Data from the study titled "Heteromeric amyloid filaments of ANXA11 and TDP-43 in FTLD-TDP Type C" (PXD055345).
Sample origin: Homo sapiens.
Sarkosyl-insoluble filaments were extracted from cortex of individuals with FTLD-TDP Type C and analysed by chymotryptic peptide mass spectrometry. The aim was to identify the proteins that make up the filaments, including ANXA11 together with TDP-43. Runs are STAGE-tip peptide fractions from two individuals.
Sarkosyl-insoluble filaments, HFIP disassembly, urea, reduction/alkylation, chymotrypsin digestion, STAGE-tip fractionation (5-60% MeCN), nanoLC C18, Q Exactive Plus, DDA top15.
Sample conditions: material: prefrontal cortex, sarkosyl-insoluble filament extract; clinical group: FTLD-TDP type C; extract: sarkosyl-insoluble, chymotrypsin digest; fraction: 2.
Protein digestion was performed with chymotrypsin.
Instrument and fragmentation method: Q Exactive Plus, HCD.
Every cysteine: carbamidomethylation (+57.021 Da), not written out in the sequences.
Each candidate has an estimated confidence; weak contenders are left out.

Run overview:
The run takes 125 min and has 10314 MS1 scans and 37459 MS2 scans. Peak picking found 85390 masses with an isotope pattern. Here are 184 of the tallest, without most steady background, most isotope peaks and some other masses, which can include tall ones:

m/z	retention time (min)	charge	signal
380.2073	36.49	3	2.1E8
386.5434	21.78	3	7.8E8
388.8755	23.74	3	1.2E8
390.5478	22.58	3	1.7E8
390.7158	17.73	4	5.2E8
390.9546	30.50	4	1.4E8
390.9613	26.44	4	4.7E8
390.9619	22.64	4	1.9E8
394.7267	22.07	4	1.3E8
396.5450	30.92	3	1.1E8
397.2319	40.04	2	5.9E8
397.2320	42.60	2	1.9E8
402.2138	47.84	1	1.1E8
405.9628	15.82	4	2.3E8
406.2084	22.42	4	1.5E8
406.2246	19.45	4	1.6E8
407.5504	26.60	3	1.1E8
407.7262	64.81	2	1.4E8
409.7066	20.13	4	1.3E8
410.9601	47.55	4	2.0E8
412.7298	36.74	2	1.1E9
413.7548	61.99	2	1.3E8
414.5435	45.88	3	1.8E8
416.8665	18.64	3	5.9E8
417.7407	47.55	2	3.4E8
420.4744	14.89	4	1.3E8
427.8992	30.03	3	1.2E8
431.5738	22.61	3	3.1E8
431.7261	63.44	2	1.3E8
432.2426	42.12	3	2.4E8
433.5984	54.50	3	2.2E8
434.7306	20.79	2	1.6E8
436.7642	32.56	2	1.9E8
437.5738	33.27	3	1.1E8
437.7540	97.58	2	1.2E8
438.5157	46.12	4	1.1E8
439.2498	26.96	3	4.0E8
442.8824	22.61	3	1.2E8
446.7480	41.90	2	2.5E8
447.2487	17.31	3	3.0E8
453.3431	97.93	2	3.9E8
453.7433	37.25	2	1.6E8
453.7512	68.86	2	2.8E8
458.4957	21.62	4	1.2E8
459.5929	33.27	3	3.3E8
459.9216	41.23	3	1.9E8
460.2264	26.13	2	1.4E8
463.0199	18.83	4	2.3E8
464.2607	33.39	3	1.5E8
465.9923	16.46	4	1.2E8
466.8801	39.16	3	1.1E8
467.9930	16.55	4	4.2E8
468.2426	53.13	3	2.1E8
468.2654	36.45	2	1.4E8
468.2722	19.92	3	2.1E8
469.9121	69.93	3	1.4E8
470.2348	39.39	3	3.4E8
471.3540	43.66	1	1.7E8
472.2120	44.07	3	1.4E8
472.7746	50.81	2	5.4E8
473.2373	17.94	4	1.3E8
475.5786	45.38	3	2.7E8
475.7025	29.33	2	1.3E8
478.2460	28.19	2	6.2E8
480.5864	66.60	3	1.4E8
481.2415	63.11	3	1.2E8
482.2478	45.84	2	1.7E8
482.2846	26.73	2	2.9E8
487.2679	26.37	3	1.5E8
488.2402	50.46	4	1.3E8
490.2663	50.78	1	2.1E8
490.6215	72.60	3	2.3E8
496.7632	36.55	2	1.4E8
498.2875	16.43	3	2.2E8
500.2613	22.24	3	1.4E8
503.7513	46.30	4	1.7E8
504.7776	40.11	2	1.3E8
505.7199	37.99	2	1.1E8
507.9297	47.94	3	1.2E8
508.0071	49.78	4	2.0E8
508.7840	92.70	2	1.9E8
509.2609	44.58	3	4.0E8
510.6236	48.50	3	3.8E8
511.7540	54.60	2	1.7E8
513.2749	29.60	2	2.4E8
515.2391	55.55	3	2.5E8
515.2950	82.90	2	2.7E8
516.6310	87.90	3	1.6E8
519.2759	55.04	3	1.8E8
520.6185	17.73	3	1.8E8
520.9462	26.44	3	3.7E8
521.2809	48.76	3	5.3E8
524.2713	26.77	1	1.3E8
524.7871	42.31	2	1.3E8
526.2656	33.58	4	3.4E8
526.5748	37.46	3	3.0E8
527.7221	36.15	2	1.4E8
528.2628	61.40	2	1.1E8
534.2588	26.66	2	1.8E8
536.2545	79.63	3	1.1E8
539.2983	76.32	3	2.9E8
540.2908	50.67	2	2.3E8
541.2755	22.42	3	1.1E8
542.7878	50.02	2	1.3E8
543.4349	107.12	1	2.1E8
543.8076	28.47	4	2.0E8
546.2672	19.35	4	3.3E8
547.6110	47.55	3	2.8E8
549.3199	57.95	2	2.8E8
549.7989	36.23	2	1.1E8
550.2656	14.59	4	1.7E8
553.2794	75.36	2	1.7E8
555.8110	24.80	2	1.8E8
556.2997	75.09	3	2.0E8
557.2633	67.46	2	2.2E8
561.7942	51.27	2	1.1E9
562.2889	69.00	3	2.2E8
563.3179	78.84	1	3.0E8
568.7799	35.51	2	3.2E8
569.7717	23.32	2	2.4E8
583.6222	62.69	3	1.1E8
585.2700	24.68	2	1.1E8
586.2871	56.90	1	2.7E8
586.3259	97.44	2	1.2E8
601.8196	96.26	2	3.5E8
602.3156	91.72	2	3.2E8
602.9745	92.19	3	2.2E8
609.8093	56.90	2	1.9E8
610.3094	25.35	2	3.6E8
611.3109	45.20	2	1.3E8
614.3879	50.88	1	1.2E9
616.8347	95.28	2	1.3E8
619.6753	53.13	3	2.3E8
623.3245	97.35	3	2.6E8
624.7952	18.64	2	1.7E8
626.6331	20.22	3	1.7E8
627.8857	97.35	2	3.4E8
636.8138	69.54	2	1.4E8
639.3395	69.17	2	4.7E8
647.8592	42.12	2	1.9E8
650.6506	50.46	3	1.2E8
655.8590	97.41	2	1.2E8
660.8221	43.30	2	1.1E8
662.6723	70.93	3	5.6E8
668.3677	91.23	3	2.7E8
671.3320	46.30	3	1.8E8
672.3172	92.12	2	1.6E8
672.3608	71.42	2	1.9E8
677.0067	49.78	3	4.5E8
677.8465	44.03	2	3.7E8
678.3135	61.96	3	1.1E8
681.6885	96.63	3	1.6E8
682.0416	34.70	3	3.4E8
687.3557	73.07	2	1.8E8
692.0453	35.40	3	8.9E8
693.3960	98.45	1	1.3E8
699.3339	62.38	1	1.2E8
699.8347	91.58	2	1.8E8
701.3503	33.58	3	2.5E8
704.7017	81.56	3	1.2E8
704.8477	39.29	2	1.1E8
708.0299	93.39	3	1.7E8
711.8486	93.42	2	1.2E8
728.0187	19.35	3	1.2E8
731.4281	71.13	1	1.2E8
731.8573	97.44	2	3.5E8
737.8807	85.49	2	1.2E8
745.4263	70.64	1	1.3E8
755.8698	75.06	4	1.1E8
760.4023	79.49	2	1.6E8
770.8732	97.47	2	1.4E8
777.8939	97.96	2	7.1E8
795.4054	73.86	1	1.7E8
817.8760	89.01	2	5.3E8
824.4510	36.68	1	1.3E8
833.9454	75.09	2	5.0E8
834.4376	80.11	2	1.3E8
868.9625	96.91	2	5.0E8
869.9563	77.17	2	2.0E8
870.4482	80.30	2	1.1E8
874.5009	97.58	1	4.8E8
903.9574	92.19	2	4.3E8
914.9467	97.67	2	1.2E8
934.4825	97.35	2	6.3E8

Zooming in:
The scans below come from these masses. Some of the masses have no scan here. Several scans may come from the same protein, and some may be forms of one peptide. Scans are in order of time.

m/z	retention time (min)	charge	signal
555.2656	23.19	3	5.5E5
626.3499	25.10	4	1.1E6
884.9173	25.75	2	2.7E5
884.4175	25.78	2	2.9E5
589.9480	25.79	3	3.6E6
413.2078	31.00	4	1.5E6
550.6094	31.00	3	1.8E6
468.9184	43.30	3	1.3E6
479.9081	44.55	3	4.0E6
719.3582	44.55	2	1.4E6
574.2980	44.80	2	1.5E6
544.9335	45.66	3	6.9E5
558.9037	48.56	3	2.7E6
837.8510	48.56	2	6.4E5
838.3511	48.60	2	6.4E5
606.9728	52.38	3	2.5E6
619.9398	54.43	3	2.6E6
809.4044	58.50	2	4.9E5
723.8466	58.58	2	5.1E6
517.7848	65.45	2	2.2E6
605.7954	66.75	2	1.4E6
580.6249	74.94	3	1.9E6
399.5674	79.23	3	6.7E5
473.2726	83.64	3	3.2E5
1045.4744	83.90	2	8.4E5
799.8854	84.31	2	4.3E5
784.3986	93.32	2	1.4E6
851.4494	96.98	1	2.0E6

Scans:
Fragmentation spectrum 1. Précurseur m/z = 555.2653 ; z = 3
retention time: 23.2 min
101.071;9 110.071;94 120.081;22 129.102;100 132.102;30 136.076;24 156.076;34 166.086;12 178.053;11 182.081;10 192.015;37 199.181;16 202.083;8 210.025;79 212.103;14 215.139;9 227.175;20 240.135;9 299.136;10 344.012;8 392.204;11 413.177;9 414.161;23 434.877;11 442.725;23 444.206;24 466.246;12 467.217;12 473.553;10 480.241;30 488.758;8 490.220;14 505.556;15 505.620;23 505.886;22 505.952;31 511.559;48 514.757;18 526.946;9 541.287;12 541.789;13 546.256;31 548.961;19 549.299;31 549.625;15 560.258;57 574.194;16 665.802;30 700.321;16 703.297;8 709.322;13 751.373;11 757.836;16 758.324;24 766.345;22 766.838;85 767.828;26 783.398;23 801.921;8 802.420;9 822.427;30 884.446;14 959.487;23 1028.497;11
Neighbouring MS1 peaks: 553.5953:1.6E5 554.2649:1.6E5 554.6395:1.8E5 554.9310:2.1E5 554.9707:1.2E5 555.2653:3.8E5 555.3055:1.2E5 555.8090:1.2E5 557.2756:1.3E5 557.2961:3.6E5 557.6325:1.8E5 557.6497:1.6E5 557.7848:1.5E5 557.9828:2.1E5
Explained peaks:
| m/z | ion |
|---|---|
| 110.071 | imm H |
| 132.102 | y(1) |
| 299.136 | PNS internal |
| 413.177 | PNSN internal |
| 480.241 | b(4) |
| 560.258 | b(10) 2+ |
| 665.802 | b(12) 2+ |
| 700.321 | b(13)-H2O 2+ |
| 709.322 | b(13) 2+ |
| 751.373 | b(7) |
| 757.836 | b(14)-NH3 2+ |
| 766.345 | b(14) 2+ |
| 822.427 | b(8) |
| 959.487 | b(9) |
ID: HERGASIAHCPNSNL via the M+1 peak
How sure: confident, 98%

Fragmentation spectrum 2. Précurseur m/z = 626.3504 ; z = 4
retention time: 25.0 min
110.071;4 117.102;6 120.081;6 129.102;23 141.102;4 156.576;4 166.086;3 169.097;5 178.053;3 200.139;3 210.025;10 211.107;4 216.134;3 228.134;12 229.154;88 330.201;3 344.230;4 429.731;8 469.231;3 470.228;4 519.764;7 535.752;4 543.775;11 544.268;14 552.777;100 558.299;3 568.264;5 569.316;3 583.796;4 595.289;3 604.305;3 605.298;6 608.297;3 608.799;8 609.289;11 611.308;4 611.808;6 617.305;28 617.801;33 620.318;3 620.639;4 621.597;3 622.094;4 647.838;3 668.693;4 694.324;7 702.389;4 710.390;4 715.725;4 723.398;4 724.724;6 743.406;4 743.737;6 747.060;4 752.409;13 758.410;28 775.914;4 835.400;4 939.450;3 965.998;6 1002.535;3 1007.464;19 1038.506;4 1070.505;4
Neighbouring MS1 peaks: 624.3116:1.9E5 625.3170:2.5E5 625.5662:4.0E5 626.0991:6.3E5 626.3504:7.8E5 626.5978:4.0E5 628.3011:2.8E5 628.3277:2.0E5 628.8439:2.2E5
Explained peaks:
| m/z | ion |
|---|---|
| 110.071 | imm H |
| 216.134 | b(2) |
| 229.154 | y(2) |
| 330.201 | y(3) |
| 344.230 | b(3) |
| 470.228 | b(8) 2+ |
| 519.764 | b(9) 2+ |
| 583.796 | b(10) 2+ |
| 621.597 | precursor-H2O 4+ |
| 647.838 | b(11) 2+ |
| 668.693 | b(17) 3+ |
| 724.724 | b(19) 3+ |
| 758.410 | b(20) 3+ |
| 775.914 | b(13) 2+ |
| 939.450 | b(8) |
| 1002.535 | b(17) 2+ |
| 1038.506 | b(9) |
ID: KSKHEEEAVQKQKPKVEPATPL via the M+1 peak
How sure: probable, 90%

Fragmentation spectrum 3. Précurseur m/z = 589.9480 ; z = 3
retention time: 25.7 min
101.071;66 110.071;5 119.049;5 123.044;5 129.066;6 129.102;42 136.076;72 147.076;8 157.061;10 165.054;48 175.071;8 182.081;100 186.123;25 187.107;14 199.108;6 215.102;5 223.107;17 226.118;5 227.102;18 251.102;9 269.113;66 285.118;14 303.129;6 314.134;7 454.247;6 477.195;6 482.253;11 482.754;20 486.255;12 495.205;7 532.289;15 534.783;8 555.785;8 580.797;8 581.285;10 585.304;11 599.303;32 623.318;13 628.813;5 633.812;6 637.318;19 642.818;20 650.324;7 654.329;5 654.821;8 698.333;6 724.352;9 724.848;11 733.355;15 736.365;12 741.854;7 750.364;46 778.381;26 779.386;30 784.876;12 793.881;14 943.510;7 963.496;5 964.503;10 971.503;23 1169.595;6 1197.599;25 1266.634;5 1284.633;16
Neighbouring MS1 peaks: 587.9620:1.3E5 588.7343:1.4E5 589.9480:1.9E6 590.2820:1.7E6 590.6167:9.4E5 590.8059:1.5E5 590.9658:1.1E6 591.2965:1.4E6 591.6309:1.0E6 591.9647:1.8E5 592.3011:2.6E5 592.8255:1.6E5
Explained peaks:
| m/z | ion |
|---|---|
| 101.071 | imm Q |
| 129.066 | GA internal |
| 136.076 | imm Y |
| 147.076 | a(2) |
| 157.061 | b(2)-H2O |
| 175.071 | b(2) |
| 182.081 | y(1) |
| 199.108 | PE-CO internal |
| 226.118 | QP internal |
| 227.102 | PE internal |
| 251.102 | y(2)-H2O |
| 269.113 | y(2) |
| 285.118 | b(3)-H2O |
| 303.129 | b(3) |
| 314.134 | PES internal |
| 477.195 | y(4)-H2O |
| 495.205 | y(4) |
| 555.785 | b(11) 2+ |
| 637.318 | b(12) 2+ |
| 724.352 | y(13)-H2O 2+ |
| 724.848 | y(13)-NH3 2+ |
| 733.355 | y(13) 2+ |
| 741.854 | b(14)-NH3 2+ |
| 750.364 | b(14) 2+ |
| 784.876 | b(15)-H2O 2+ |
| 793.881 | b(15) 2+ |
ID: SSQPGAKRPSNYPESY
How sure: probable, 90%

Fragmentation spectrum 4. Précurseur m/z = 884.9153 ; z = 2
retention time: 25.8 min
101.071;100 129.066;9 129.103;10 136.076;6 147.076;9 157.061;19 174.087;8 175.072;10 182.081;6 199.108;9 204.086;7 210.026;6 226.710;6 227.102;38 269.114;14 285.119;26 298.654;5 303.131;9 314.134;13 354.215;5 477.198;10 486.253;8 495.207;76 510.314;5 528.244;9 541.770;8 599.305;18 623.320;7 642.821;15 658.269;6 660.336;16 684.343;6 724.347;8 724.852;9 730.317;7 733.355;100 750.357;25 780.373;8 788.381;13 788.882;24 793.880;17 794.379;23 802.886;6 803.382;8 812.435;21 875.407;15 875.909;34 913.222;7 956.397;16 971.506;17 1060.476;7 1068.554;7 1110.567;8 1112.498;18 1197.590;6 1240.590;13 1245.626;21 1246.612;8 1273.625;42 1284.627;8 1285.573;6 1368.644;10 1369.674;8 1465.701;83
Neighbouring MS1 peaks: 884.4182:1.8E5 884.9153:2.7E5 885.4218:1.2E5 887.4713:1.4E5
Explained peaks:
| m/z | ion |
|---|---|
| 101.071 | imm Q |
| 129.066 | GA internal |
| 136.076 | imm Y |
| 147.076 | a(2) |
| 157.061 | b(2)-H2O |
| 175.072 | b(2) |
| 182.081 | y(1) |
| 199.108 | PE-CO internal |
| 227.102 | PE internal |
| 269.114 | y(2) |
| 285.119 | b(3)-H2O |
| 303.131 | b(3) |
| 314.134 | PES internal |
| 354.215 | PGAK internal |
| 477.198 | y(4)-H2O |
| 495.207 | y(4) |
| 510.314 | PGAKR internal |
| 528.244 | b(6) |
| 658.269 | y(5) |
| 724.347 | y(13)-H2O 2+ |
| 724.852 | y(13)-H2O 2+ isotope |
| 733.355 | y(13) 2+ |
| 750.357 | b(14) 2+ |
| 788.381 | y(14)-H2O 2+ |
| 788.882 | y(14)-H2O 2+ isotope |
| 793.880 | b(15) 2+ |
| 794.379 | b(15) 2+ isotope |
| 812.435 | b(8) |
| 875.407 | precursor-H2O 2+ |
| 875.909 | precursor-NH3 2+ |
| 956.397 | y(8) |
| 1110.567 | b(11) |
| 1112.498 | y(9) |
| 1240.590 | y(10) |
| 1245.626 | a(12) |
| 1273.625 | b(12) |
| 1368.644 | y(12) |
| 1465.701 | y(13) |
ID: SSQPGAKRPSNYPESY via the M+1 peak
How sure: confident, 99%

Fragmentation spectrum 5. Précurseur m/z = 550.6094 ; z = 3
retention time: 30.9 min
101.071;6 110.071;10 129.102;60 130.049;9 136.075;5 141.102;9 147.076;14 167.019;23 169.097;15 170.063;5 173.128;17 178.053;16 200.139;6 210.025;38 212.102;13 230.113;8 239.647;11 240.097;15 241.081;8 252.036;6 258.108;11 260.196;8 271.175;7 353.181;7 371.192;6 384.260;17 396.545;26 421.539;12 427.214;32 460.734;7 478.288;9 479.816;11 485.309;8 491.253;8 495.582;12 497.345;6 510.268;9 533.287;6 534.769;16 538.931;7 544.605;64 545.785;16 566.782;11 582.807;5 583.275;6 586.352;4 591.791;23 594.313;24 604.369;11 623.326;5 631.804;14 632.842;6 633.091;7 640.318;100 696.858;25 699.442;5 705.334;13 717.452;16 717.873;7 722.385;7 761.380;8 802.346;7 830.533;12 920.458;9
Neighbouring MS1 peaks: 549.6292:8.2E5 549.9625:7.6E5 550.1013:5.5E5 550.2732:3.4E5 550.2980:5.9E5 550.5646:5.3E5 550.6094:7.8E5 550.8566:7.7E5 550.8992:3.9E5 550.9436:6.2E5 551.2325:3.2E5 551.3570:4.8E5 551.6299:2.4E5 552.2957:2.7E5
Explained peaks:
| m/z | ion |
|---|---|
| 101.071 | a(1) |
| 110.071 | imm H |
| 230.113 | a(2) |
| 239.647 | y(3) 2+ |
| 240.097 | b(2)-H2O |
| 241.081 | b(2)-NH3 |
| 258.108 | b(2) |
| 353.181 | b(3)-H2O |
| 371.192 | b(3) |
| 427.214 | y(11) 3+ |
| 478.288 | y(3) |
| 491.253 | y(8) 2+ |
| 534.769 | y(9) 2+ |
| 544.605 | precursor-H2O 3+ |
| 583.275 | y(10)-NH3 2+ |
| 591.791 | y(10) 2+ |
| 631.804 | y(11)-NH3 2+ |
| 640.318 | y(11) 2+ |
| 696.858 | y(12) 2+ |
| 761.380 | y(13) 2+ |
ID: QELPNSGPPHDRRF
How sure: confident, 99%

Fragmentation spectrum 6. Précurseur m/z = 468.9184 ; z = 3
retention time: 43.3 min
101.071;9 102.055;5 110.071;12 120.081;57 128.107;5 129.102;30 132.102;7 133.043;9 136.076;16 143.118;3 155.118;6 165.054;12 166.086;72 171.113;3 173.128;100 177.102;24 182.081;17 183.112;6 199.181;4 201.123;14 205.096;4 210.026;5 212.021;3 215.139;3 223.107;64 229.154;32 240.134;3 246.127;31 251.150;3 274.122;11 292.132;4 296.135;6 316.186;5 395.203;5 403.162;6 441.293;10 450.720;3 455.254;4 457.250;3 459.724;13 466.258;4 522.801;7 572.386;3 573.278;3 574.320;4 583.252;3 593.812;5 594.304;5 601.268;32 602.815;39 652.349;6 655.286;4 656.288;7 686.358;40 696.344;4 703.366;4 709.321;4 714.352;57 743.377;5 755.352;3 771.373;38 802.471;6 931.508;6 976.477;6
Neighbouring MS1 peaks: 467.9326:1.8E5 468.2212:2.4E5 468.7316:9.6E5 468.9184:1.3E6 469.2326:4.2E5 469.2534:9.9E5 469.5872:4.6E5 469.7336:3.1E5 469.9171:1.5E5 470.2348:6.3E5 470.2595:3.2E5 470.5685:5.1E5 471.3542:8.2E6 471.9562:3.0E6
Explained peaks:
| m/z | ion |
|---|---|
| 102.055 | imm E |
| 132.102 | y(1) |
| 133.043 | imm C(cam) |
| 173.128 | a(2) |
| 183.112 | b(2)-H2O |
| 201.123 | b(2) |
| 229.154 | y(2) |
| 316.186 | y(3) |
| 403.162 | CLE internal |
| 457.250 | y(8)-H2O 2+ |
| 466.258 | y(8) 2+ |
| 522.801 | y(9) 2+ |
| 593.812 | y(10)-H2O 2+ |
| 594.304 | y(10)-NH3 2+ |
| 602.815 | y(10) 2+ |
| 652.349 | y(11) 2+ |
| 802.471 | y(7) |
| 931.508 | y(8) |
ID: TVCLETEKKSPL
How sure: confident, 99%

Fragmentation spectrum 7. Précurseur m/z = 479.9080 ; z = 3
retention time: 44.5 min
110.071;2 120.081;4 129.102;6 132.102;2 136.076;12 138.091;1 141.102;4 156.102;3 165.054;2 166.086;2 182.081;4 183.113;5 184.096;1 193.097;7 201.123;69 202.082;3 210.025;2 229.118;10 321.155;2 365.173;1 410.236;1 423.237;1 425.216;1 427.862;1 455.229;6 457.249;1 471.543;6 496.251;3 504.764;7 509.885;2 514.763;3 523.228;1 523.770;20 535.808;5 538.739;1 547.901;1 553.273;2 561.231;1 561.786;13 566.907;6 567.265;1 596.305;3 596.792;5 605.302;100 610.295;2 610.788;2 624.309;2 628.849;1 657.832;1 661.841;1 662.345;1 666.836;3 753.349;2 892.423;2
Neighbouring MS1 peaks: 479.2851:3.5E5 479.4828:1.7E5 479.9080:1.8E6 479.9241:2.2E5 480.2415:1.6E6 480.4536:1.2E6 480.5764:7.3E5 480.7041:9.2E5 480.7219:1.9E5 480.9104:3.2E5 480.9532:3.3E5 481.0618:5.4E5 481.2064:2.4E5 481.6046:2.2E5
Explained peaks:
| m/z | ion |
|---|---|
| 136.076 | imm Y |
| 182.081 | y(1) |
| 201.123 | a(2) |
| 202.082 | SN internal |
| 229.118 | b(2) |
| 321.155 | y(2)-NH3 |
| 425.216 | y(3) |
| 455.229 | y(7) 2+ |
| 457.249 | SNVR internal |
| 496.251 | y(4) |
| 504.764 | y(8) 2+ |
| 553.273 | y(9)-NH3 2+ |
| 561.786 | y(9) 2+ |
| 596.792 | y(10)-NH3 2+ |
| 605.302 | y(10) 2+ |
| 624.309 | y(5) |
| 661.841 | y(11) 2+ |
| 662.345 | y(11) 2+ isotope |
| 753.349 | y(6) |
| 892.423 | y(7)-NH3 |
ID: DLSNVREQASRY
How sure: confident, 99%

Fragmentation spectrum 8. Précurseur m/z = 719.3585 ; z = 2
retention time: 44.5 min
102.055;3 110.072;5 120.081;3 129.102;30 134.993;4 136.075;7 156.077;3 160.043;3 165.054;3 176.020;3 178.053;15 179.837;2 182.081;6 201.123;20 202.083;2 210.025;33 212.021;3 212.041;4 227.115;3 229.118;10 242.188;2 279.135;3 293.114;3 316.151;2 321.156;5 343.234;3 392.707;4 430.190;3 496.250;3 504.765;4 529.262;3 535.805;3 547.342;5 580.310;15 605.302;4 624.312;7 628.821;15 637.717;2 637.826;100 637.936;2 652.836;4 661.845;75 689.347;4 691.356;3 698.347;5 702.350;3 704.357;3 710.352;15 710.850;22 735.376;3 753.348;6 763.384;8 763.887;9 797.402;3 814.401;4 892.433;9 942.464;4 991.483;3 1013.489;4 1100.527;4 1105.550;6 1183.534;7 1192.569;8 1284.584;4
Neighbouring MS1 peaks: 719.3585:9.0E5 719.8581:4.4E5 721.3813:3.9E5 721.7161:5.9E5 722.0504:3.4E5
The same neutral mass as scan 7, at another charge and at about the same time. Shared peaks include that scan's b(2), y(1), y(4), y(5), y(6), y(8) 2+, y(10) 2+ and y(11) 2+.
Explained peaks:
| m/z | ion |
|---|---|
| 102.055 | imm E |
| 136.075 | imm Y |
| 182.081 | y(1) |
| 201.123 | a(2) |
| 202.083 | SN internal |
| 229.118 | b(2) |
| 316.151 | b(3) |
| 321.156 | y(2)-NH3 |
| 430.190 | b(4) |
| 496.250 | y(4) |
| 504.765 | y(8) 2+ |
| 529.262 | b(5) |
| 605.302 | y(10) 2+ |
| 624.312 | y(5) |
| 628.821 | b(11) 2+ |
| 652.836 | y(11)-H2O 2+ |
| 661.845 | y(11) 2+ |
| 710.352 | precursor-H2O 2+ |
| 710.850 | precursor-NH3 2+ |
| 753.348 | y(6) |
| 814.401 | b(7) |
| 892.433 | y(7)-NH3 |
| 942.464 | b(8) |
| 1013.489 | b(9) |
| 1100.527 | b(10) |
| 1105.550 | y(9)-NH3 |
| 1192.569 | y(10)-NH3 |
ID: DLSNVREQASRY
How sure: confident, 99%

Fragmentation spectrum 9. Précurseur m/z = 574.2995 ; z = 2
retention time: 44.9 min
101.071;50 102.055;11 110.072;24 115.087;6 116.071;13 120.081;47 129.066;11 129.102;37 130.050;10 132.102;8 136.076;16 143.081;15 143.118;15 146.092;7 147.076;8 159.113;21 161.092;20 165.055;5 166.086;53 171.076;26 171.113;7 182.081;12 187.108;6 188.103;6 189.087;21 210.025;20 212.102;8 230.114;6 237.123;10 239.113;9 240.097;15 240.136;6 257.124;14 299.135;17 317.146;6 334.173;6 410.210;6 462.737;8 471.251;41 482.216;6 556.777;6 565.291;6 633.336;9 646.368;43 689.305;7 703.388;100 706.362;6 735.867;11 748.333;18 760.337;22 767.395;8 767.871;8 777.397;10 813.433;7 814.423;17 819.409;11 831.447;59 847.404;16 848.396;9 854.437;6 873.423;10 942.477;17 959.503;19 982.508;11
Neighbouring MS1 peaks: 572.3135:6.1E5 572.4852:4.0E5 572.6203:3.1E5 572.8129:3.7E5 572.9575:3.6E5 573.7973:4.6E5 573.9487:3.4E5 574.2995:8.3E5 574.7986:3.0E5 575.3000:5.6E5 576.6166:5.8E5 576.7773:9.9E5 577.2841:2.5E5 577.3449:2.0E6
Explained peaks:
| m/z | ion |
|---|---|
| 101.071 | imm Q |
| 120.081 | imm F |
| 129.066 | GA internal |
| 161.092 | a(2) |
| 166.086 | y(1) |
| 171.076 | b(2)-H2O |
| 189.087 | b(2) |
| 212.102 | TQ-H2O internal |
| 230.114 | TQ internal |
| 237.123 | y(2) |
| 257.124 | QQ internal |
| 299.135 | b(3)-H2O |
| 317.146 | b(3) |
| 565.291 | precursor-H2O 2+ |
| 646.368 | y(6) |
| 703.388 | y(7) |
| 814.423 | y(8)-NH3 |
| 831.447 | y(8) |
| 942.477 | y(9)-NH3 |
| 959.503 | y(9) |
| 982.508 | b(10) |
ID: STQQGPRVGAF
How sure: probable, 90%

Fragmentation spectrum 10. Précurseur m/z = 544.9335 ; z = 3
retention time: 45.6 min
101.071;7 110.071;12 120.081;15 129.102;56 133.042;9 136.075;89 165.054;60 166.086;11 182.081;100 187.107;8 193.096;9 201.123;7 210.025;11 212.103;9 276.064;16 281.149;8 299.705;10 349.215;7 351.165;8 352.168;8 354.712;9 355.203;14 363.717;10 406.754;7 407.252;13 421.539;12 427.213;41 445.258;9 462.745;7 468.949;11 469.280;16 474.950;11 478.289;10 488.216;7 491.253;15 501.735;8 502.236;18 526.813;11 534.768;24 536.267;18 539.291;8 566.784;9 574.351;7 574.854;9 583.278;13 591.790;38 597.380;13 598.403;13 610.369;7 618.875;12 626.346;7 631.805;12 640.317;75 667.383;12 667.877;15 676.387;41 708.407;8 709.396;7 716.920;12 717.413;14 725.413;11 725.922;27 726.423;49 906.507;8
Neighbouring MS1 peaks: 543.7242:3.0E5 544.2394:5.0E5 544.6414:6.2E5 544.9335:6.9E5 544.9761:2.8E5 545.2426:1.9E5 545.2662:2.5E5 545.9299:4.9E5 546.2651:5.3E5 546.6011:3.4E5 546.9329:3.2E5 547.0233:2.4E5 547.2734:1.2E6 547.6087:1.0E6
Against scan 5, this peptide measures about 17.03 Da lighter. Shared peaks include scan 5's y(3), y(8) 2+, y(9) 2+, y(10) 2+, y(11) 2+ and y(11) 3+.
Explained peaks:
| m/z | ion |
|---|---|
| 101.071 | imm Q |
| 110.071 | imm H |
| 120.081 | imm F |
| 166.086 | y(1) |
| 427.213 | y(11) 3+ |
| 462.745 | y(7) 2+ |
| 478.289 | y(3) |
| 491.253 | y(8) 2+ |
| 534.768 | y(9) 2+ |
| 583.278 | y(10)-NH3 2+ |
| 591.790 | y(10) 2+ |
| 631.805 | y(11)-NH3 2+ |
| 640.317 | y(11) 2+ |
ID: (-17.03)-QELPNSGPPHDRRF
How sure: confident, 99%

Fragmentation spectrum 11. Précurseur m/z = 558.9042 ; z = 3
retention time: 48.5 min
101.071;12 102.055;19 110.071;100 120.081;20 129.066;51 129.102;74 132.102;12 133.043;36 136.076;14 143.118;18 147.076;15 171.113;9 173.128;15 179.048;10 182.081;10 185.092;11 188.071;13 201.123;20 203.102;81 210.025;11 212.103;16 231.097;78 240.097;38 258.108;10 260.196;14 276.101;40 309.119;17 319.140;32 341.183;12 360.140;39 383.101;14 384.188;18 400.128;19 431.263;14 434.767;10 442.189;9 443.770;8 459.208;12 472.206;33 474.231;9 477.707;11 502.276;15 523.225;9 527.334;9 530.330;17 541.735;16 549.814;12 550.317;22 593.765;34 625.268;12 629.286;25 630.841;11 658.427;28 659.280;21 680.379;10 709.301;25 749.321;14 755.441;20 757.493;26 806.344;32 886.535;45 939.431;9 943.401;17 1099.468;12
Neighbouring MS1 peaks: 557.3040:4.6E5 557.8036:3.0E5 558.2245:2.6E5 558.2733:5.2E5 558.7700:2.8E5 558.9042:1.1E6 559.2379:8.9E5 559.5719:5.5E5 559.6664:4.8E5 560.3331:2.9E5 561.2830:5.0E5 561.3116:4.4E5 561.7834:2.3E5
Explained peaks:
| m/z | ion |
|---|---|
| 101.071 | imm Q |
| 102.055 | a(1) |
| 110.071 | imm H |
| 120.081 | imm F |
| 133.043 | imm C(cam) |
| 136.076 | imm Y |
| 182.081 | y(1) |
| 240.097 | b(2)-H2O |
| 258.108 | b(2) |
| 319.140 | y(2) |
| 400.128 | b(3)-H2O |
| 472.206 | y(8) 2+ |
| 523.225 | y(4) |
| 593.765 | y(11) 2+ |
| 629.286 | y(12) 2+ |
| 709.301 | y(13) 2+ |
| 749.321 | y(6) |
| 806.344 | y(7) |
| 943.401 | y(8) |
ID: EQCASGVHGPEGFHY
How sure: confident, 99%

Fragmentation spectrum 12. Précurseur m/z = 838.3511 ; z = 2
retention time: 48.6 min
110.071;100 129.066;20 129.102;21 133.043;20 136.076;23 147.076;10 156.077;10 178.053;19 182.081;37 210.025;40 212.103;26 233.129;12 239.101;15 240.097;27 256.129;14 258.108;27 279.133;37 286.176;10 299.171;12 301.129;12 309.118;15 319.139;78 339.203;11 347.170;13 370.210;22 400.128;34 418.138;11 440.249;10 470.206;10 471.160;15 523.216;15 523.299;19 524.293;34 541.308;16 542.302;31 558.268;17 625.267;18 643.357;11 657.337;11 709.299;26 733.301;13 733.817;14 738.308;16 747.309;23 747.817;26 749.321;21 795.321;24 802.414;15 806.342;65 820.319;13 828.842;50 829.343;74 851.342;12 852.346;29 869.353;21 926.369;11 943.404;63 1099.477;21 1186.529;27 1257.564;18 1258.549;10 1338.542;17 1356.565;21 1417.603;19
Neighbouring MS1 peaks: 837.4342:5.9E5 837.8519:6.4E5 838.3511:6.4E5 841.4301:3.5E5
Explained peaks:
| m/z | ion |
|---|---|
| 110.071 | imm H |
| 133.043 | imm C(cam) |
| 136.076 | imm Y |
| 182.081 | y(1) |
| 240.097 | b(2)-H2O |
| 258.108 | b(2) |
| 301.129 | y(2)-H2O |
| 319.139 | y(2) |
| 400.128 | b(3)-H2O |
| 418.138 | b(3) |
| 471.160 | b(4)-H2O |
| 709.299 | y(13) 2+ |
| 738.308 | b(14)-H2O 2+ |
| 747.309 | b(14) 2+ |
| 747.817 | b(14) 2+ isotope |
| 749.321 | y(6) |
| 806.342 | y(7) |
| 828.842 | precursor-H2O 2+ |
| 829.343 | precursor-NH3 2+ |
| 851.342 | b(8)-H2O |
| 852.346 | b(8)-H2O isotope |
| 869.353 | b(8) |
| 926.369 | b(9) |
| 943.404 | y(8) |
| 1099.477 | y(10) |
| 1186.529 | y(11) |
| 1257.564 | y(12) |
| 1338.542 | b(13)-H2O |
| 1356.565 | b(13) |
| 1417.603 | y(13) |
ID: EQCASGVHGPEGFHY via the M+1 peak
How sure: confident, 99%

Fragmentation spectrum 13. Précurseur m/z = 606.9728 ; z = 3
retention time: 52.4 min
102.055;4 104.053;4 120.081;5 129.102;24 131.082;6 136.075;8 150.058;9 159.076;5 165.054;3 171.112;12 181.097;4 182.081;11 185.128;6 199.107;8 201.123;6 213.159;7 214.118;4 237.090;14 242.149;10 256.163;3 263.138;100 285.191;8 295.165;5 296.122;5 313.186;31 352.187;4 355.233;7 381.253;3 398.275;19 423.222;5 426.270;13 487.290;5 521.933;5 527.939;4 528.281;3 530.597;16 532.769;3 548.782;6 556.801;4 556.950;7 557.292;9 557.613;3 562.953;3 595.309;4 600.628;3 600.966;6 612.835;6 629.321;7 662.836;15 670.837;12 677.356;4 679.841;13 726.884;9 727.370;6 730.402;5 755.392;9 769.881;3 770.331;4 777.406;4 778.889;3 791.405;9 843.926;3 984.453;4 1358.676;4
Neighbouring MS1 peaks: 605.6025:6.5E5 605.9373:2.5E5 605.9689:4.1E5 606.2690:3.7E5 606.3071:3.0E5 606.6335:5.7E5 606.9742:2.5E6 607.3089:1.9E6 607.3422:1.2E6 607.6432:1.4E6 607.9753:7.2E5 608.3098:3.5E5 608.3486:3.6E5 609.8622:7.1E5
Explained peaks:
| m/z | ion |
|---|---|
| 102.055 | imm E |
| 120.081 | imm F |
| 131.082 | a(2) |
| 159.076 | b(2) |
| 263.138 | y(2) |
| 487.290 | b(5) |
| 600.966 | precursor-H2O 3+ |
| 629.321 | b(12) 2+ |
| 670.837 | b(13)-H2O 2+ |
| 679.841 | b(13) 2+ |
| 730.402 | b(7) |
| 769.881 | b(15)-H2O 2+ |
| 778.889 | b(15) 2+ |
| 1358.676 | b(13) |
ID: SATKVKDPTEEATPTPF
How sure: probable, 90%

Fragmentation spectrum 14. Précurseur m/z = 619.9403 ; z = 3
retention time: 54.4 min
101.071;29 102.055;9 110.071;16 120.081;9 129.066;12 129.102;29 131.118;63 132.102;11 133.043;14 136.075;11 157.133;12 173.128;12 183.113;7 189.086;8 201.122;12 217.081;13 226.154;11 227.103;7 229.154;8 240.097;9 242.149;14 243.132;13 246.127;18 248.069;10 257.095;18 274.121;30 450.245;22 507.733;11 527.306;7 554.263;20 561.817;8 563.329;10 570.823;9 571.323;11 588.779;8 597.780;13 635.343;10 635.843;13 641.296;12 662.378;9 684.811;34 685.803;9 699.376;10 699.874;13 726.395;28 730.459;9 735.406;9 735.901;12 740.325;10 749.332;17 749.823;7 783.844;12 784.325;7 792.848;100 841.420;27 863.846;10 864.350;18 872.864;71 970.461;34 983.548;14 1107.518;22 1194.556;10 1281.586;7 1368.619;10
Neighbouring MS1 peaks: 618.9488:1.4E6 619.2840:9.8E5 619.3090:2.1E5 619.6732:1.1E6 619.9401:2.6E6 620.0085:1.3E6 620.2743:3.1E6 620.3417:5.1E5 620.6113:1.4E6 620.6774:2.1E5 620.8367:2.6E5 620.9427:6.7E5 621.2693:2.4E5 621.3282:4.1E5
Explained peaks:
| m/z | ion |
|---|---|
| 101.071 | imm Q |
| 102.055 | imm E |
| 110.071 | imm H |
| 120.081 | imm F |
| 133.043 | imm C(cam) |
| 136.075 | imm Y |
| 189.086 | SE-CO internal |
| 217.081 | SE internal |
| 246.127 | a(2) |
| 248.069 | CS internal |
| 274.121 | b(2) |
| 450.245 | y(3) |
| 554.263 | y(8) 2+ |
| 563.329 | y(4) |
| 588.779 | y(9)-H2O 2+ |
| 597.780 | y(9) 2+ |
| 641.296 | y(10) 2+ |
| 684.811 | y(11) 2+ |
| 726.395 | y(5) |
| 740.325 | y(12)-H2O 2+ |
| 749.332 | y(12) 2+ |
| 783.844 | y(13)-H2O 2+ |
| 792.848 | y(13) 2+ |
| 841.420 | y(6) |
| 864.350 | y(14)-NH3 2+ |
| 872.864 | y(14) 2+ |
| 970.461 | y(7) |
| 1107.518 | y(8) |
| 1194.556 | y(9) |
| 1281.586 | y(10) |
| 1368.619 | y(11) |
ID: ICSESSSHEDYIRQF
How sure: confident, 99%

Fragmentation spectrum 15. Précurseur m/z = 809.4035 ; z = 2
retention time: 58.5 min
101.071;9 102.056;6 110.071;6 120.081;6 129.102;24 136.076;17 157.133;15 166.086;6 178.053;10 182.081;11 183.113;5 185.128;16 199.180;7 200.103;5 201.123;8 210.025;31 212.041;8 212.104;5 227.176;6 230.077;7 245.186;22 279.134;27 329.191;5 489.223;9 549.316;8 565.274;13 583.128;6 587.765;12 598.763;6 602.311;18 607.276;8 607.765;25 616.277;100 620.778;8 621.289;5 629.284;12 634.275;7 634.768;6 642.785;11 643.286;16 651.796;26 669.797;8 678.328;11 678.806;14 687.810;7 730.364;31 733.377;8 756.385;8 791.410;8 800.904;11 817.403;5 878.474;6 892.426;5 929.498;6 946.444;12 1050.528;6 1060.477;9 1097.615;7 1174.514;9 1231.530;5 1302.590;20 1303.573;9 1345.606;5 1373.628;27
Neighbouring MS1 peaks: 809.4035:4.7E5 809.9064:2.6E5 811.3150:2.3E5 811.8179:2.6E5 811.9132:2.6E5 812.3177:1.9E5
Explained peaks:
| m/z | ion |
|---|---|
| 101.071 | imm Q |
| 102.056 | imm E |
| 157.133 | AL-CO internal |
| 185.128 | AL internal |
| 200.103 | GAA internal |
| 227.176 | y(2)-H2O |
| 245.186 | y(2) |
| 329.191 | b(3) |
| 489.223 | b(4) |
| 587.765 | b(10) 2+ |
| 602.311 | b(5) |
| 607.276 | b(11)-H2O 2+ |
| 607.765 | b(11)-NH3 2+ |
| 616.277 | b(11) 2+ |
| 642.785 | b(12)-H2O 2+ |
| 643.286 | b(12)-NH3 2+ |
| 651.796 | b(12) 2+ |
| 678.806 | b(13)-NH3 2+ |
| 730.364 | b(6) |
| 800.904 | precursor-NH3 2+ |
| 817.403 | b(7) |
| 946.444 | b(8) |
| 1060.477 | b(9) |
| 1174.514 | b(10) |
| 1231.530 | b(11) |
| 1302.590 | b(12) |
| 1373.628 | b(13) |
ID: RTACIQSENNGAALL
How sure: confident, 99%

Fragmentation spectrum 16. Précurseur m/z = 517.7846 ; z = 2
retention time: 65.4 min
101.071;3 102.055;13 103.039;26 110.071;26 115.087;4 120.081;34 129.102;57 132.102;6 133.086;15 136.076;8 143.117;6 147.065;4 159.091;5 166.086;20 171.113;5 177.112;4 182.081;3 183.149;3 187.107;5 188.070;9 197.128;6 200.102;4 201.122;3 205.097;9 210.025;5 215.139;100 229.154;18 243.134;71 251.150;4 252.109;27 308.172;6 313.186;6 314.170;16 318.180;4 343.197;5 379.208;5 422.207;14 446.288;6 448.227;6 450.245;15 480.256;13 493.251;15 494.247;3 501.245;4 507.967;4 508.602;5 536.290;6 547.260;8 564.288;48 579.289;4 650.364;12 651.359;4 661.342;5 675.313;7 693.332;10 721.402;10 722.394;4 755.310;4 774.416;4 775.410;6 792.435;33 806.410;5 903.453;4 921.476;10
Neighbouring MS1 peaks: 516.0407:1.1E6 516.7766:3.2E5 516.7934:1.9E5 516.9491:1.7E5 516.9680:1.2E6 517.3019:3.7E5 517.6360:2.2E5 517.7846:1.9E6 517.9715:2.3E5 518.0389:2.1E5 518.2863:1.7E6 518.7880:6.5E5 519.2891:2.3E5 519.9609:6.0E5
Explained peaks:
| m/z | ion |
|---|---|
| 102.055 | imm E |
| 110.071 | imm H |
| 132.102 | y(1) |
| 143.117 | GI-CO internal |
| 171.113 | GI internal |
| 200.102 | AAG internal |
| 215.139 | a(2) |
| 229.154 | y(2) |
| 243.134 | b(2) |
| 251.150 | IH internal |
| 252.109 | HN internal |
| 308.172 | GIH internal |
| 313.186 | AAGI internal |
| 314.170 | b(3) |
| 343.197 | y(3) |
| 379.208 | AGIH internal |
| 480.256 | y(4) |
| 650.364 | y(6) |
| 721.402 | y(7) |
| 775.410 | y(8)-NH3 |
| 792.435 | y(8) |
| 806.410 | b(8) |
| 921.476 | y(9) |
ID: LEAAGIHNPL
How sure: confident, 99%

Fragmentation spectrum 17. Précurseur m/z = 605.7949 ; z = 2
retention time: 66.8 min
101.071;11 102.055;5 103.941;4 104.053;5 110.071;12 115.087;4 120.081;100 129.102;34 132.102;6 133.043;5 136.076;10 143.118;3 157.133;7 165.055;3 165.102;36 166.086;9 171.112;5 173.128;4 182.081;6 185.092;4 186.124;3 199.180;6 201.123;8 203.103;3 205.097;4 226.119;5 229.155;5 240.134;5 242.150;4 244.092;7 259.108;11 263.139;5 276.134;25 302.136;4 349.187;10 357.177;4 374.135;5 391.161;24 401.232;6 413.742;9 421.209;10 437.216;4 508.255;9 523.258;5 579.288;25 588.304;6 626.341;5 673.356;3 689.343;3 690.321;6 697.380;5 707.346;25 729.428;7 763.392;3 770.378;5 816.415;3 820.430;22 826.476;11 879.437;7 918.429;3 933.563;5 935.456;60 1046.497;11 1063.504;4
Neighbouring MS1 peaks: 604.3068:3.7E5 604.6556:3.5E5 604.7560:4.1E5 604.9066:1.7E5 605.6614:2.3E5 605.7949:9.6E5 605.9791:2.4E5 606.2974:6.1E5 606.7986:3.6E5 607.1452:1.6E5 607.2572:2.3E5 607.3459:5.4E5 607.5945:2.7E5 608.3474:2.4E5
Explained peaks:
| m/z | ion |
|---|---|
| 101.071 | imm Q |
| 120.081 | imm F |
| 166.086 | y(1) |
| 242.150 | LQ internal |
| 244.092 | QD internal |
| 259.108 | b(2)-NH3 |
| 276.134 | b(2) |
| 357.177 | QDL internal |
| 374.135 | b(3)-NH3 |
| 391.161 | b(3) |
| 437.216 | y(3) |
| 508.255 | y(4) |
| 523.258 | b(9) 2+ |
| 579.288 | y(5) |
| 690.321 | y(6)-NH3 |
| 707.346 | y(6) |
| 820.430 | y(7) |
| 918.429 | y(8)-NH3 |
| 935.456 | y(8) |
| 1046.497 | y(9)-NH3 |
ID: FQDLQAARDF
How sure: confident, 99%

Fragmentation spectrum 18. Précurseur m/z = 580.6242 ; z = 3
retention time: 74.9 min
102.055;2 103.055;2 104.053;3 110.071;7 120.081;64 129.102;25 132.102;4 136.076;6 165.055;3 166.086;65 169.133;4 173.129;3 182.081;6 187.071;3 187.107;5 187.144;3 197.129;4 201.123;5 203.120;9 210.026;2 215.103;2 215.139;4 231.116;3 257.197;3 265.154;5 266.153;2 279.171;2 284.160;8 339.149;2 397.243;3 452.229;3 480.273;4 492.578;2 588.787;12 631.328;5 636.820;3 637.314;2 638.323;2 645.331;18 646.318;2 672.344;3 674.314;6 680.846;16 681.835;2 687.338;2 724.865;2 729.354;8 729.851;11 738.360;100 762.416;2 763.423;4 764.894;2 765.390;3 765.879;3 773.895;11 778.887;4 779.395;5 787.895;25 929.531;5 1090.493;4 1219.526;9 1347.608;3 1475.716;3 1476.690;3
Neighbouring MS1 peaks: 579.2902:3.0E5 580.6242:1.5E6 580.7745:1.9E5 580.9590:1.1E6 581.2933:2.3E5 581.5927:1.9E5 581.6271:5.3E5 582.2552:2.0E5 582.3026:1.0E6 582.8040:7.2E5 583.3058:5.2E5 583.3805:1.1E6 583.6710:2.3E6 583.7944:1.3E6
Explained peaks:
| m/z | ion |
|---|---|
| 102.055 | imm E |
| 104.053 | imm M |
| 120.081 | imm F |
| 129.102 | b(2) 2+ |
| 166.086 | y(1) |
| 187.071 | EG internal |
| 187.107 | DV-CO internal |
| 215.103 | DV internal |
| 257.197 | b(2) |
| 265.154 | y(2) |
| 588.787 | b(10) 2+ |
| 636.820 | b(11)-NH3 2+ |
| 645.331 | b(11) 2+ |
| 680.846 | b(12) 2+ |
| 729.354 | b(13)-H2O 2+ |
| 729.851 | b(13)-NH3 2+ |
| 738.360 | b(13) 2+ |
| 778.887 | b(14)-H2O 2+ |
| 779.395 | b(14)-H2O 2+ isotope |
| 787.895 | b(14) 2+ |
| 1475.716 | b(13) |
ID: KKEGSERMTELADVF
How sure: probable, 90%

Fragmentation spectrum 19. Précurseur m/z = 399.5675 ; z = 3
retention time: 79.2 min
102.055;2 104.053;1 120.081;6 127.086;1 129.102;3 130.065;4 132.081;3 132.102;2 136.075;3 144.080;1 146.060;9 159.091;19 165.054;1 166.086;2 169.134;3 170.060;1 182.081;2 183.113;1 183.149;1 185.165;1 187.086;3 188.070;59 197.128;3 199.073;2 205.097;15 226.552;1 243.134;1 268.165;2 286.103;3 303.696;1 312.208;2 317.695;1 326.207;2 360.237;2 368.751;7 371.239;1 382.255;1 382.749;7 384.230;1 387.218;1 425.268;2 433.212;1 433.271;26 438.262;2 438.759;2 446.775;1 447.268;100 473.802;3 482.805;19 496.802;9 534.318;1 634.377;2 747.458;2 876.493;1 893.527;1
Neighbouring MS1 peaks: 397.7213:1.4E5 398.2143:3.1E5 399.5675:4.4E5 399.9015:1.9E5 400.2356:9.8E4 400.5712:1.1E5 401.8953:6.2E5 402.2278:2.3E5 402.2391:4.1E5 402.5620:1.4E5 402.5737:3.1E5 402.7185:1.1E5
Explained peaks:
| m/z | ion |
|---|---|
| 102.055 | imm E |
| 159.091 | imm W |
| 187.086 | y(1)-H2O |
| 205.097 | y(1) |
| 243.134 | LE internal |
| 317.695 | b(6)-NH3 2+ |
| 326.207 | b(6) 2+ |
| 382.749 | b(7) 2+ |
| 433.212 | y(3) |
| 438.262 | b(8)-H2O 2+ |
| 438.759 | b(8)-NH3 2+ |
| 447.268 | b(8) 2+ |
| 496.802 | b(9) 2+ |
| 634.377 | b(6)-NH3 |
| 747.458 | b(7)-NH3 |
| 876.493 | b(8)-NH3 |
| 893.527 | b(8) |
ID: APRRGILEVW
How sure: probable, 90%

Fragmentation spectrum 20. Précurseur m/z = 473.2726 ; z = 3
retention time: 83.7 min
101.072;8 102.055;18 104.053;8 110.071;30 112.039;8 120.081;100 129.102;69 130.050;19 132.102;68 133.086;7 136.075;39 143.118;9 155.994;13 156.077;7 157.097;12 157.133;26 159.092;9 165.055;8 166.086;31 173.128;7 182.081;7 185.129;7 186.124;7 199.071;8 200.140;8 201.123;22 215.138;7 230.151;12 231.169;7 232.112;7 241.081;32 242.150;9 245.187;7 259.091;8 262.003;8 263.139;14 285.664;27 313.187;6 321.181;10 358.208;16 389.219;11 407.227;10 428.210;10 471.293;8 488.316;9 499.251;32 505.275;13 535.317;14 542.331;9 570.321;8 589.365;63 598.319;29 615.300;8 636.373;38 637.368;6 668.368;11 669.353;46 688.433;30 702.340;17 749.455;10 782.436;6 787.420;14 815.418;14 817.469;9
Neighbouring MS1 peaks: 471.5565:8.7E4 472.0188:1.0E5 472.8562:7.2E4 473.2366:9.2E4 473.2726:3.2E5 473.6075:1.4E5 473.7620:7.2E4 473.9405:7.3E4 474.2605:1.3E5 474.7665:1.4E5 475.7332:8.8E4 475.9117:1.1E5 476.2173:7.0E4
Explained peaks:
| m/z | ion |
|---|---|
| 101.072 | imm Q |
| 120.081 | imm F |
| 132.102 | y(1) |
| 157.097 | b(3) 2+ |
| 242.150 | AVA internal |
| 313.187 | b(3) |
| 358.208 | TKQ internal |
| 389.219 | y(3)-H2O |
| 407.227 | y(3) |
| 428.210 | b(4) |
| 471.293 | ITKQ internal |
| 499.251 | b(5) |
| 505.275 | TKQF internal |
| 535.317 | y(4) |
| 570.321 | b(11) 2+ |
| 598.319 | b(6) |
| 636.373 | y(5) |
| 669.353 | b(7) |
| 749.455 | y(6) |
| 782.436 | b(8) |
ID: SPKDAVAITKQFL
How sure: confident, 99%

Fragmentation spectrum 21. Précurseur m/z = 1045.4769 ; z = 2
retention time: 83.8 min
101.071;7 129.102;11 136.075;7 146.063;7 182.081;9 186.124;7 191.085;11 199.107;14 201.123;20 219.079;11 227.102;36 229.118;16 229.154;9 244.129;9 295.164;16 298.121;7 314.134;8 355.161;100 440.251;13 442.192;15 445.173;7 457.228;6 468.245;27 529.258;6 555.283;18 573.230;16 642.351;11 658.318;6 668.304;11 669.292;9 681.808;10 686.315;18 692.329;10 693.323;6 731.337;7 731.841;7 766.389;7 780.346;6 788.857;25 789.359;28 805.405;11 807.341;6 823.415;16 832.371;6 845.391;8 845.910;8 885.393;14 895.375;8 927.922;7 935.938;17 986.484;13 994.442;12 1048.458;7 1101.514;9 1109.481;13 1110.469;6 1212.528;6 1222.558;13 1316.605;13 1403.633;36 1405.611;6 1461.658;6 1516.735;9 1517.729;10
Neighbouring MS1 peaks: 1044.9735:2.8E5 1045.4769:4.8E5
Explained peaks:
| m/z | ion |
|---|---|
| 101.071 | imm Q |
| 136.075 | imm Y |
| 182.081 | y(1) |
| 191.085 | a(2) |
| 219.079 | b(2) |
| 295.164 | y(2) |
| 298.121 | b(3)-H2O |
| 314.134 | SPE internal |
| 355.161 | PEQ internal |
| 442.192 | SPEQ internal |
| 445.173 | b(4) |
| 457.228 | EVDL internal |
| 468.245 | PEQI internal |
| 573.230 | b(5) |
| 658.318 | a(6) |
| 668.304 | b(6)-H2O |
| 669.292 | b(6)-NH3 |
| 686.315 | b(6) |
| 693.323 | y(12)-H2O 2+ |
| 766.389 | y(6) |
| 805.405 | y(7)-H2O |
| 823.415 | y(7) |
| 935.938 | y(16) 2+ |
| 986.484 | y(8) |
| 1101.514 | y(9) |
| 1212.528 | y(10)-NH3 |
| 1316.605 | y(11) |
| 1403.633 | y(12) |
| 1516.735 | y(13) |
| 1517.729 | y(13) isotope |
ID: MSPEQISSQDYGKEVDLY via the M+1 peak
How sure: confident, 99%

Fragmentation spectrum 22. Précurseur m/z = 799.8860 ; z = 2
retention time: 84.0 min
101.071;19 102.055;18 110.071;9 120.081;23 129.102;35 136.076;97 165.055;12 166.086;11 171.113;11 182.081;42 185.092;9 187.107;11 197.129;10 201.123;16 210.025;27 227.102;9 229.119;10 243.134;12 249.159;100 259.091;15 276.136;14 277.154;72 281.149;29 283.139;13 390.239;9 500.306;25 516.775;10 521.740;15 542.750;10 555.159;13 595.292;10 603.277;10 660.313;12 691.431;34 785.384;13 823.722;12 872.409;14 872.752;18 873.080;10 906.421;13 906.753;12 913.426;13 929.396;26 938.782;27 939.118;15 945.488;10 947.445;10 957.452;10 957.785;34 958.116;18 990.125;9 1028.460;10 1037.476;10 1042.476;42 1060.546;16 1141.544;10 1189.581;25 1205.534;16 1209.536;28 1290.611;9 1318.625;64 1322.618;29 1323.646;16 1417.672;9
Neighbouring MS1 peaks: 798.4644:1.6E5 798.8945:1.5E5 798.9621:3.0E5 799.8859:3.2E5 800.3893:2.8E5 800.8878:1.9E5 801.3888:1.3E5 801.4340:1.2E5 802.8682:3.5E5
Explained peaks:
| m/z | ion |
|---|---|
| 102.055 | imm E |
| 136.076 | imm Y |
| 171.113 | LG internal |
| 182.081 | y(1) |
| 201.123 | EV-CO internal |
| 229.119 | EV internal |
| 243.134 | IE internal |
| 249.159 | a(2) |
| 259.091 | EE internal |
| 277.154 | b(2) |
| 281.149 | y(2) |
| 390.239 | b(3) |
| 595.292 | b(10) 2+ |
| 947.445 | b(8) |
| 1037.476 | y(8) |
| 1060.546 | b(9) |
| 1189.581 | b(10) |
| 1209.536 | y(10) |
| 1318.625 | b(11) |
| 1322.618 | y(11) |
| 1417.672 | b(12) |
ID: LYLGDDRNIEEVY
How sure: confident, 99%

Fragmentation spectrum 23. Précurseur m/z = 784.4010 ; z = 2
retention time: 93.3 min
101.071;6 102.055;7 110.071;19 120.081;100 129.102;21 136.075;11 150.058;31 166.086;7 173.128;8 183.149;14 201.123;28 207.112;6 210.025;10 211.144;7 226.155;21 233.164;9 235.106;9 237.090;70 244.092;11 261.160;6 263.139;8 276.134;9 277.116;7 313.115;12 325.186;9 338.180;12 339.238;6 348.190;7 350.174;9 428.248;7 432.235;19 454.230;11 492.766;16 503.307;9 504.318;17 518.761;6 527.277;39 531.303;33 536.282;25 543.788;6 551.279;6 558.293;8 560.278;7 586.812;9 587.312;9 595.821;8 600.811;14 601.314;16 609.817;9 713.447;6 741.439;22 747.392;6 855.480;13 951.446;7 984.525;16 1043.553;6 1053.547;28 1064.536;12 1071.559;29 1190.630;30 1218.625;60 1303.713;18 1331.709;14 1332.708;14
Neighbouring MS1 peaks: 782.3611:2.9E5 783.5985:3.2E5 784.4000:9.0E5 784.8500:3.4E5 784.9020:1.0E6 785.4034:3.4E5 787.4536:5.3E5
Explained peaks:
| m/z | ion |
|---|---|
| 101.071 | imm Q |
| 102.055 | imm E |
| 120.081 | imm F |
| 150.058 | y(1) |
| 173.128 | IS-CO internal |
| 183.149 | PI-CO internal |
| 201.123 | IS internal |
| 207.112 | SF-CO internal |
| 211.144 | PI internal |
| 233.164 | FI-CO internal |
| 235.106 | SF internal |
| 237.090 | y(2) |
| 244.092 | NE internal |
| 261.160 | FI internal |
| 276.134 | b(2) |
| 325.186 | PIN internal |
| 348.190 | SFI internal |
| 350.174 | y(3) |
| 428.248 | b(7) 2+ |
| 432.235 | b(3) |
| 454.230 | PINE internal |
| 492.766 | b(8) 2+ |
| 503.307 | a(4) |
| 527.277 | b(9)-H2O 2+ |
| 531.303 | b(4) |
| 536.282 | b(9) 2+ |
| 600.811 | b(10)-H2O 2+ |
| 601.314 | b(10)-H2O 2+ isotope |
| 609.817 | b(10) 2+ |
| 713.447 | a(6) |
| 741.439 | b(6) |
| 855.480 | b(7) |
| 984.525 | b(8) |
| 1053.547 | b(9)-H2O |
| 1071.559 | b(9) |
| 1190.630 | a(10) |
| 1218.625 | b(10) |
| 1303.713 | a(11) |
| 1331.709 | b(11) |
| 1332.708 | b(11) isotope |
ID: FQRVPINESFISM
How sure: confident, 99%

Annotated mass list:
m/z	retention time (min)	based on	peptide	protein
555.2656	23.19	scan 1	HERGASIAHCPNSNL via the M+1 peak	GDA
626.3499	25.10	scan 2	KSKHEEEAVQKQKPKVEPATPL via the M+1 peak	RAB3GAP2
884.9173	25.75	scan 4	SSQPGAKRPSNYPESY via the M+1 peak	WASHC5
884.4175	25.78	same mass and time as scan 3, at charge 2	SSQPGAKRPSNYPESY	WASHC5
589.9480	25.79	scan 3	SSQPGAKRPSNYPESY	WASHC5
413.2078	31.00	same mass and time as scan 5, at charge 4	QELPNSGPPHDRRF	EIF2AK2
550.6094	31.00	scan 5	QELPNSGPPHDRRF	EIF2AK2
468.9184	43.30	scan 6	TVCLETEKKSPL	BLVRA
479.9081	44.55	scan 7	DLSNVREQASRY	WASHC5
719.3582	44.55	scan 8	DLSNVREQASRY	WASHC5
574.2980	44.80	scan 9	STQQGPRVGAF	RAB3GAP2
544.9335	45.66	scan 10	(-17.03)-QELPNSGPPHDRRF	EIF2AK2
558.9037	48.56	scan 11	EQCASGVHGPEGFHY	EIF2AK2
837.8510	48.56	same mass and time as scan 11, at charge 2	EQCASGVHGPEGFHY	EIF2AK2
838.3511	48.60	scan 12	EQCASGVHGPEGFHY via the M+1 peak	EIF2AK2
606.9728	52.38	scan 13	SATKVKDPTEEATPTPF	RAB3GAP2
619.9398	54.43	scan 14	ICSESSSHEDYIRQF	BLVRA
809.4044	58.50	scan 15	RTACIQSENNGAALL	RAB3GAP2
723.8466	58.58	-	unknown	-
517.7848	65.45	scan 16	LEAAGIHNPL	WASHC5
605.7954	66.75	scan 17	FQDLQAARDF	RAB3GAP2
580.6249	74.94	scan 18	KKEGSERMTELADVF	WASHC5
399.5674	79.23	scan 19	APRRGILEVW	RAB3GAP2
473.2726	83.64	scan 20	SPKDAVAITKQFL	VPS45
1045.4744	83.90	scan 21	MSPEQISSQDYGKEVDLY via the M+1 peak	EIF2AK2
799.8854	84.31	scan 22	LYLGDDRNIEEVY	GDA
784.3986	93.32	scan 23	FQRVPINESFISM	WASHC5
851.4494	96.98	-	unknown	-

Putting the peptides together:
- Scans 1 and 22: 2 peptides of Guanine deaminase (GDA, Q9Y2T3). These scans cover residues 292-306 and 429-441 of its 454 residues.
- Scans 2, 9, 13, 15, 17 and 19: 6 peptides of Rab3 GTPase-activating protein non-catalytic subunit (RAB3GAP2, Q9H2M9). These scans cover residues 11-20, 353-374, 469-489, 825-839 and 1230-1246 of its 1393 residues.
- Scans 3, 4, 7, 8, 16, 18 and 23: 5 peptides of WASH complex subunit 5 (WASHC5, Q12768). These scans cover residues 196-224, 319-330, 443-457 and 1017-1026 of its 1159 residues.
- Scans 5, 10, 11, 12 and 21: 3 peptides of Interferon-induced, double-stranded RNA-activated protein kinase (EIF2AK2, P19525). These scans cover residues 28-41, 119-133 and 455-472 of its 551 residues.
- Scans 6 and 14: 2 peptides of Biliverdin reductase A (BLVRA, P53004). These scans cover residues 73-87 and 202-213 of its 296 residues.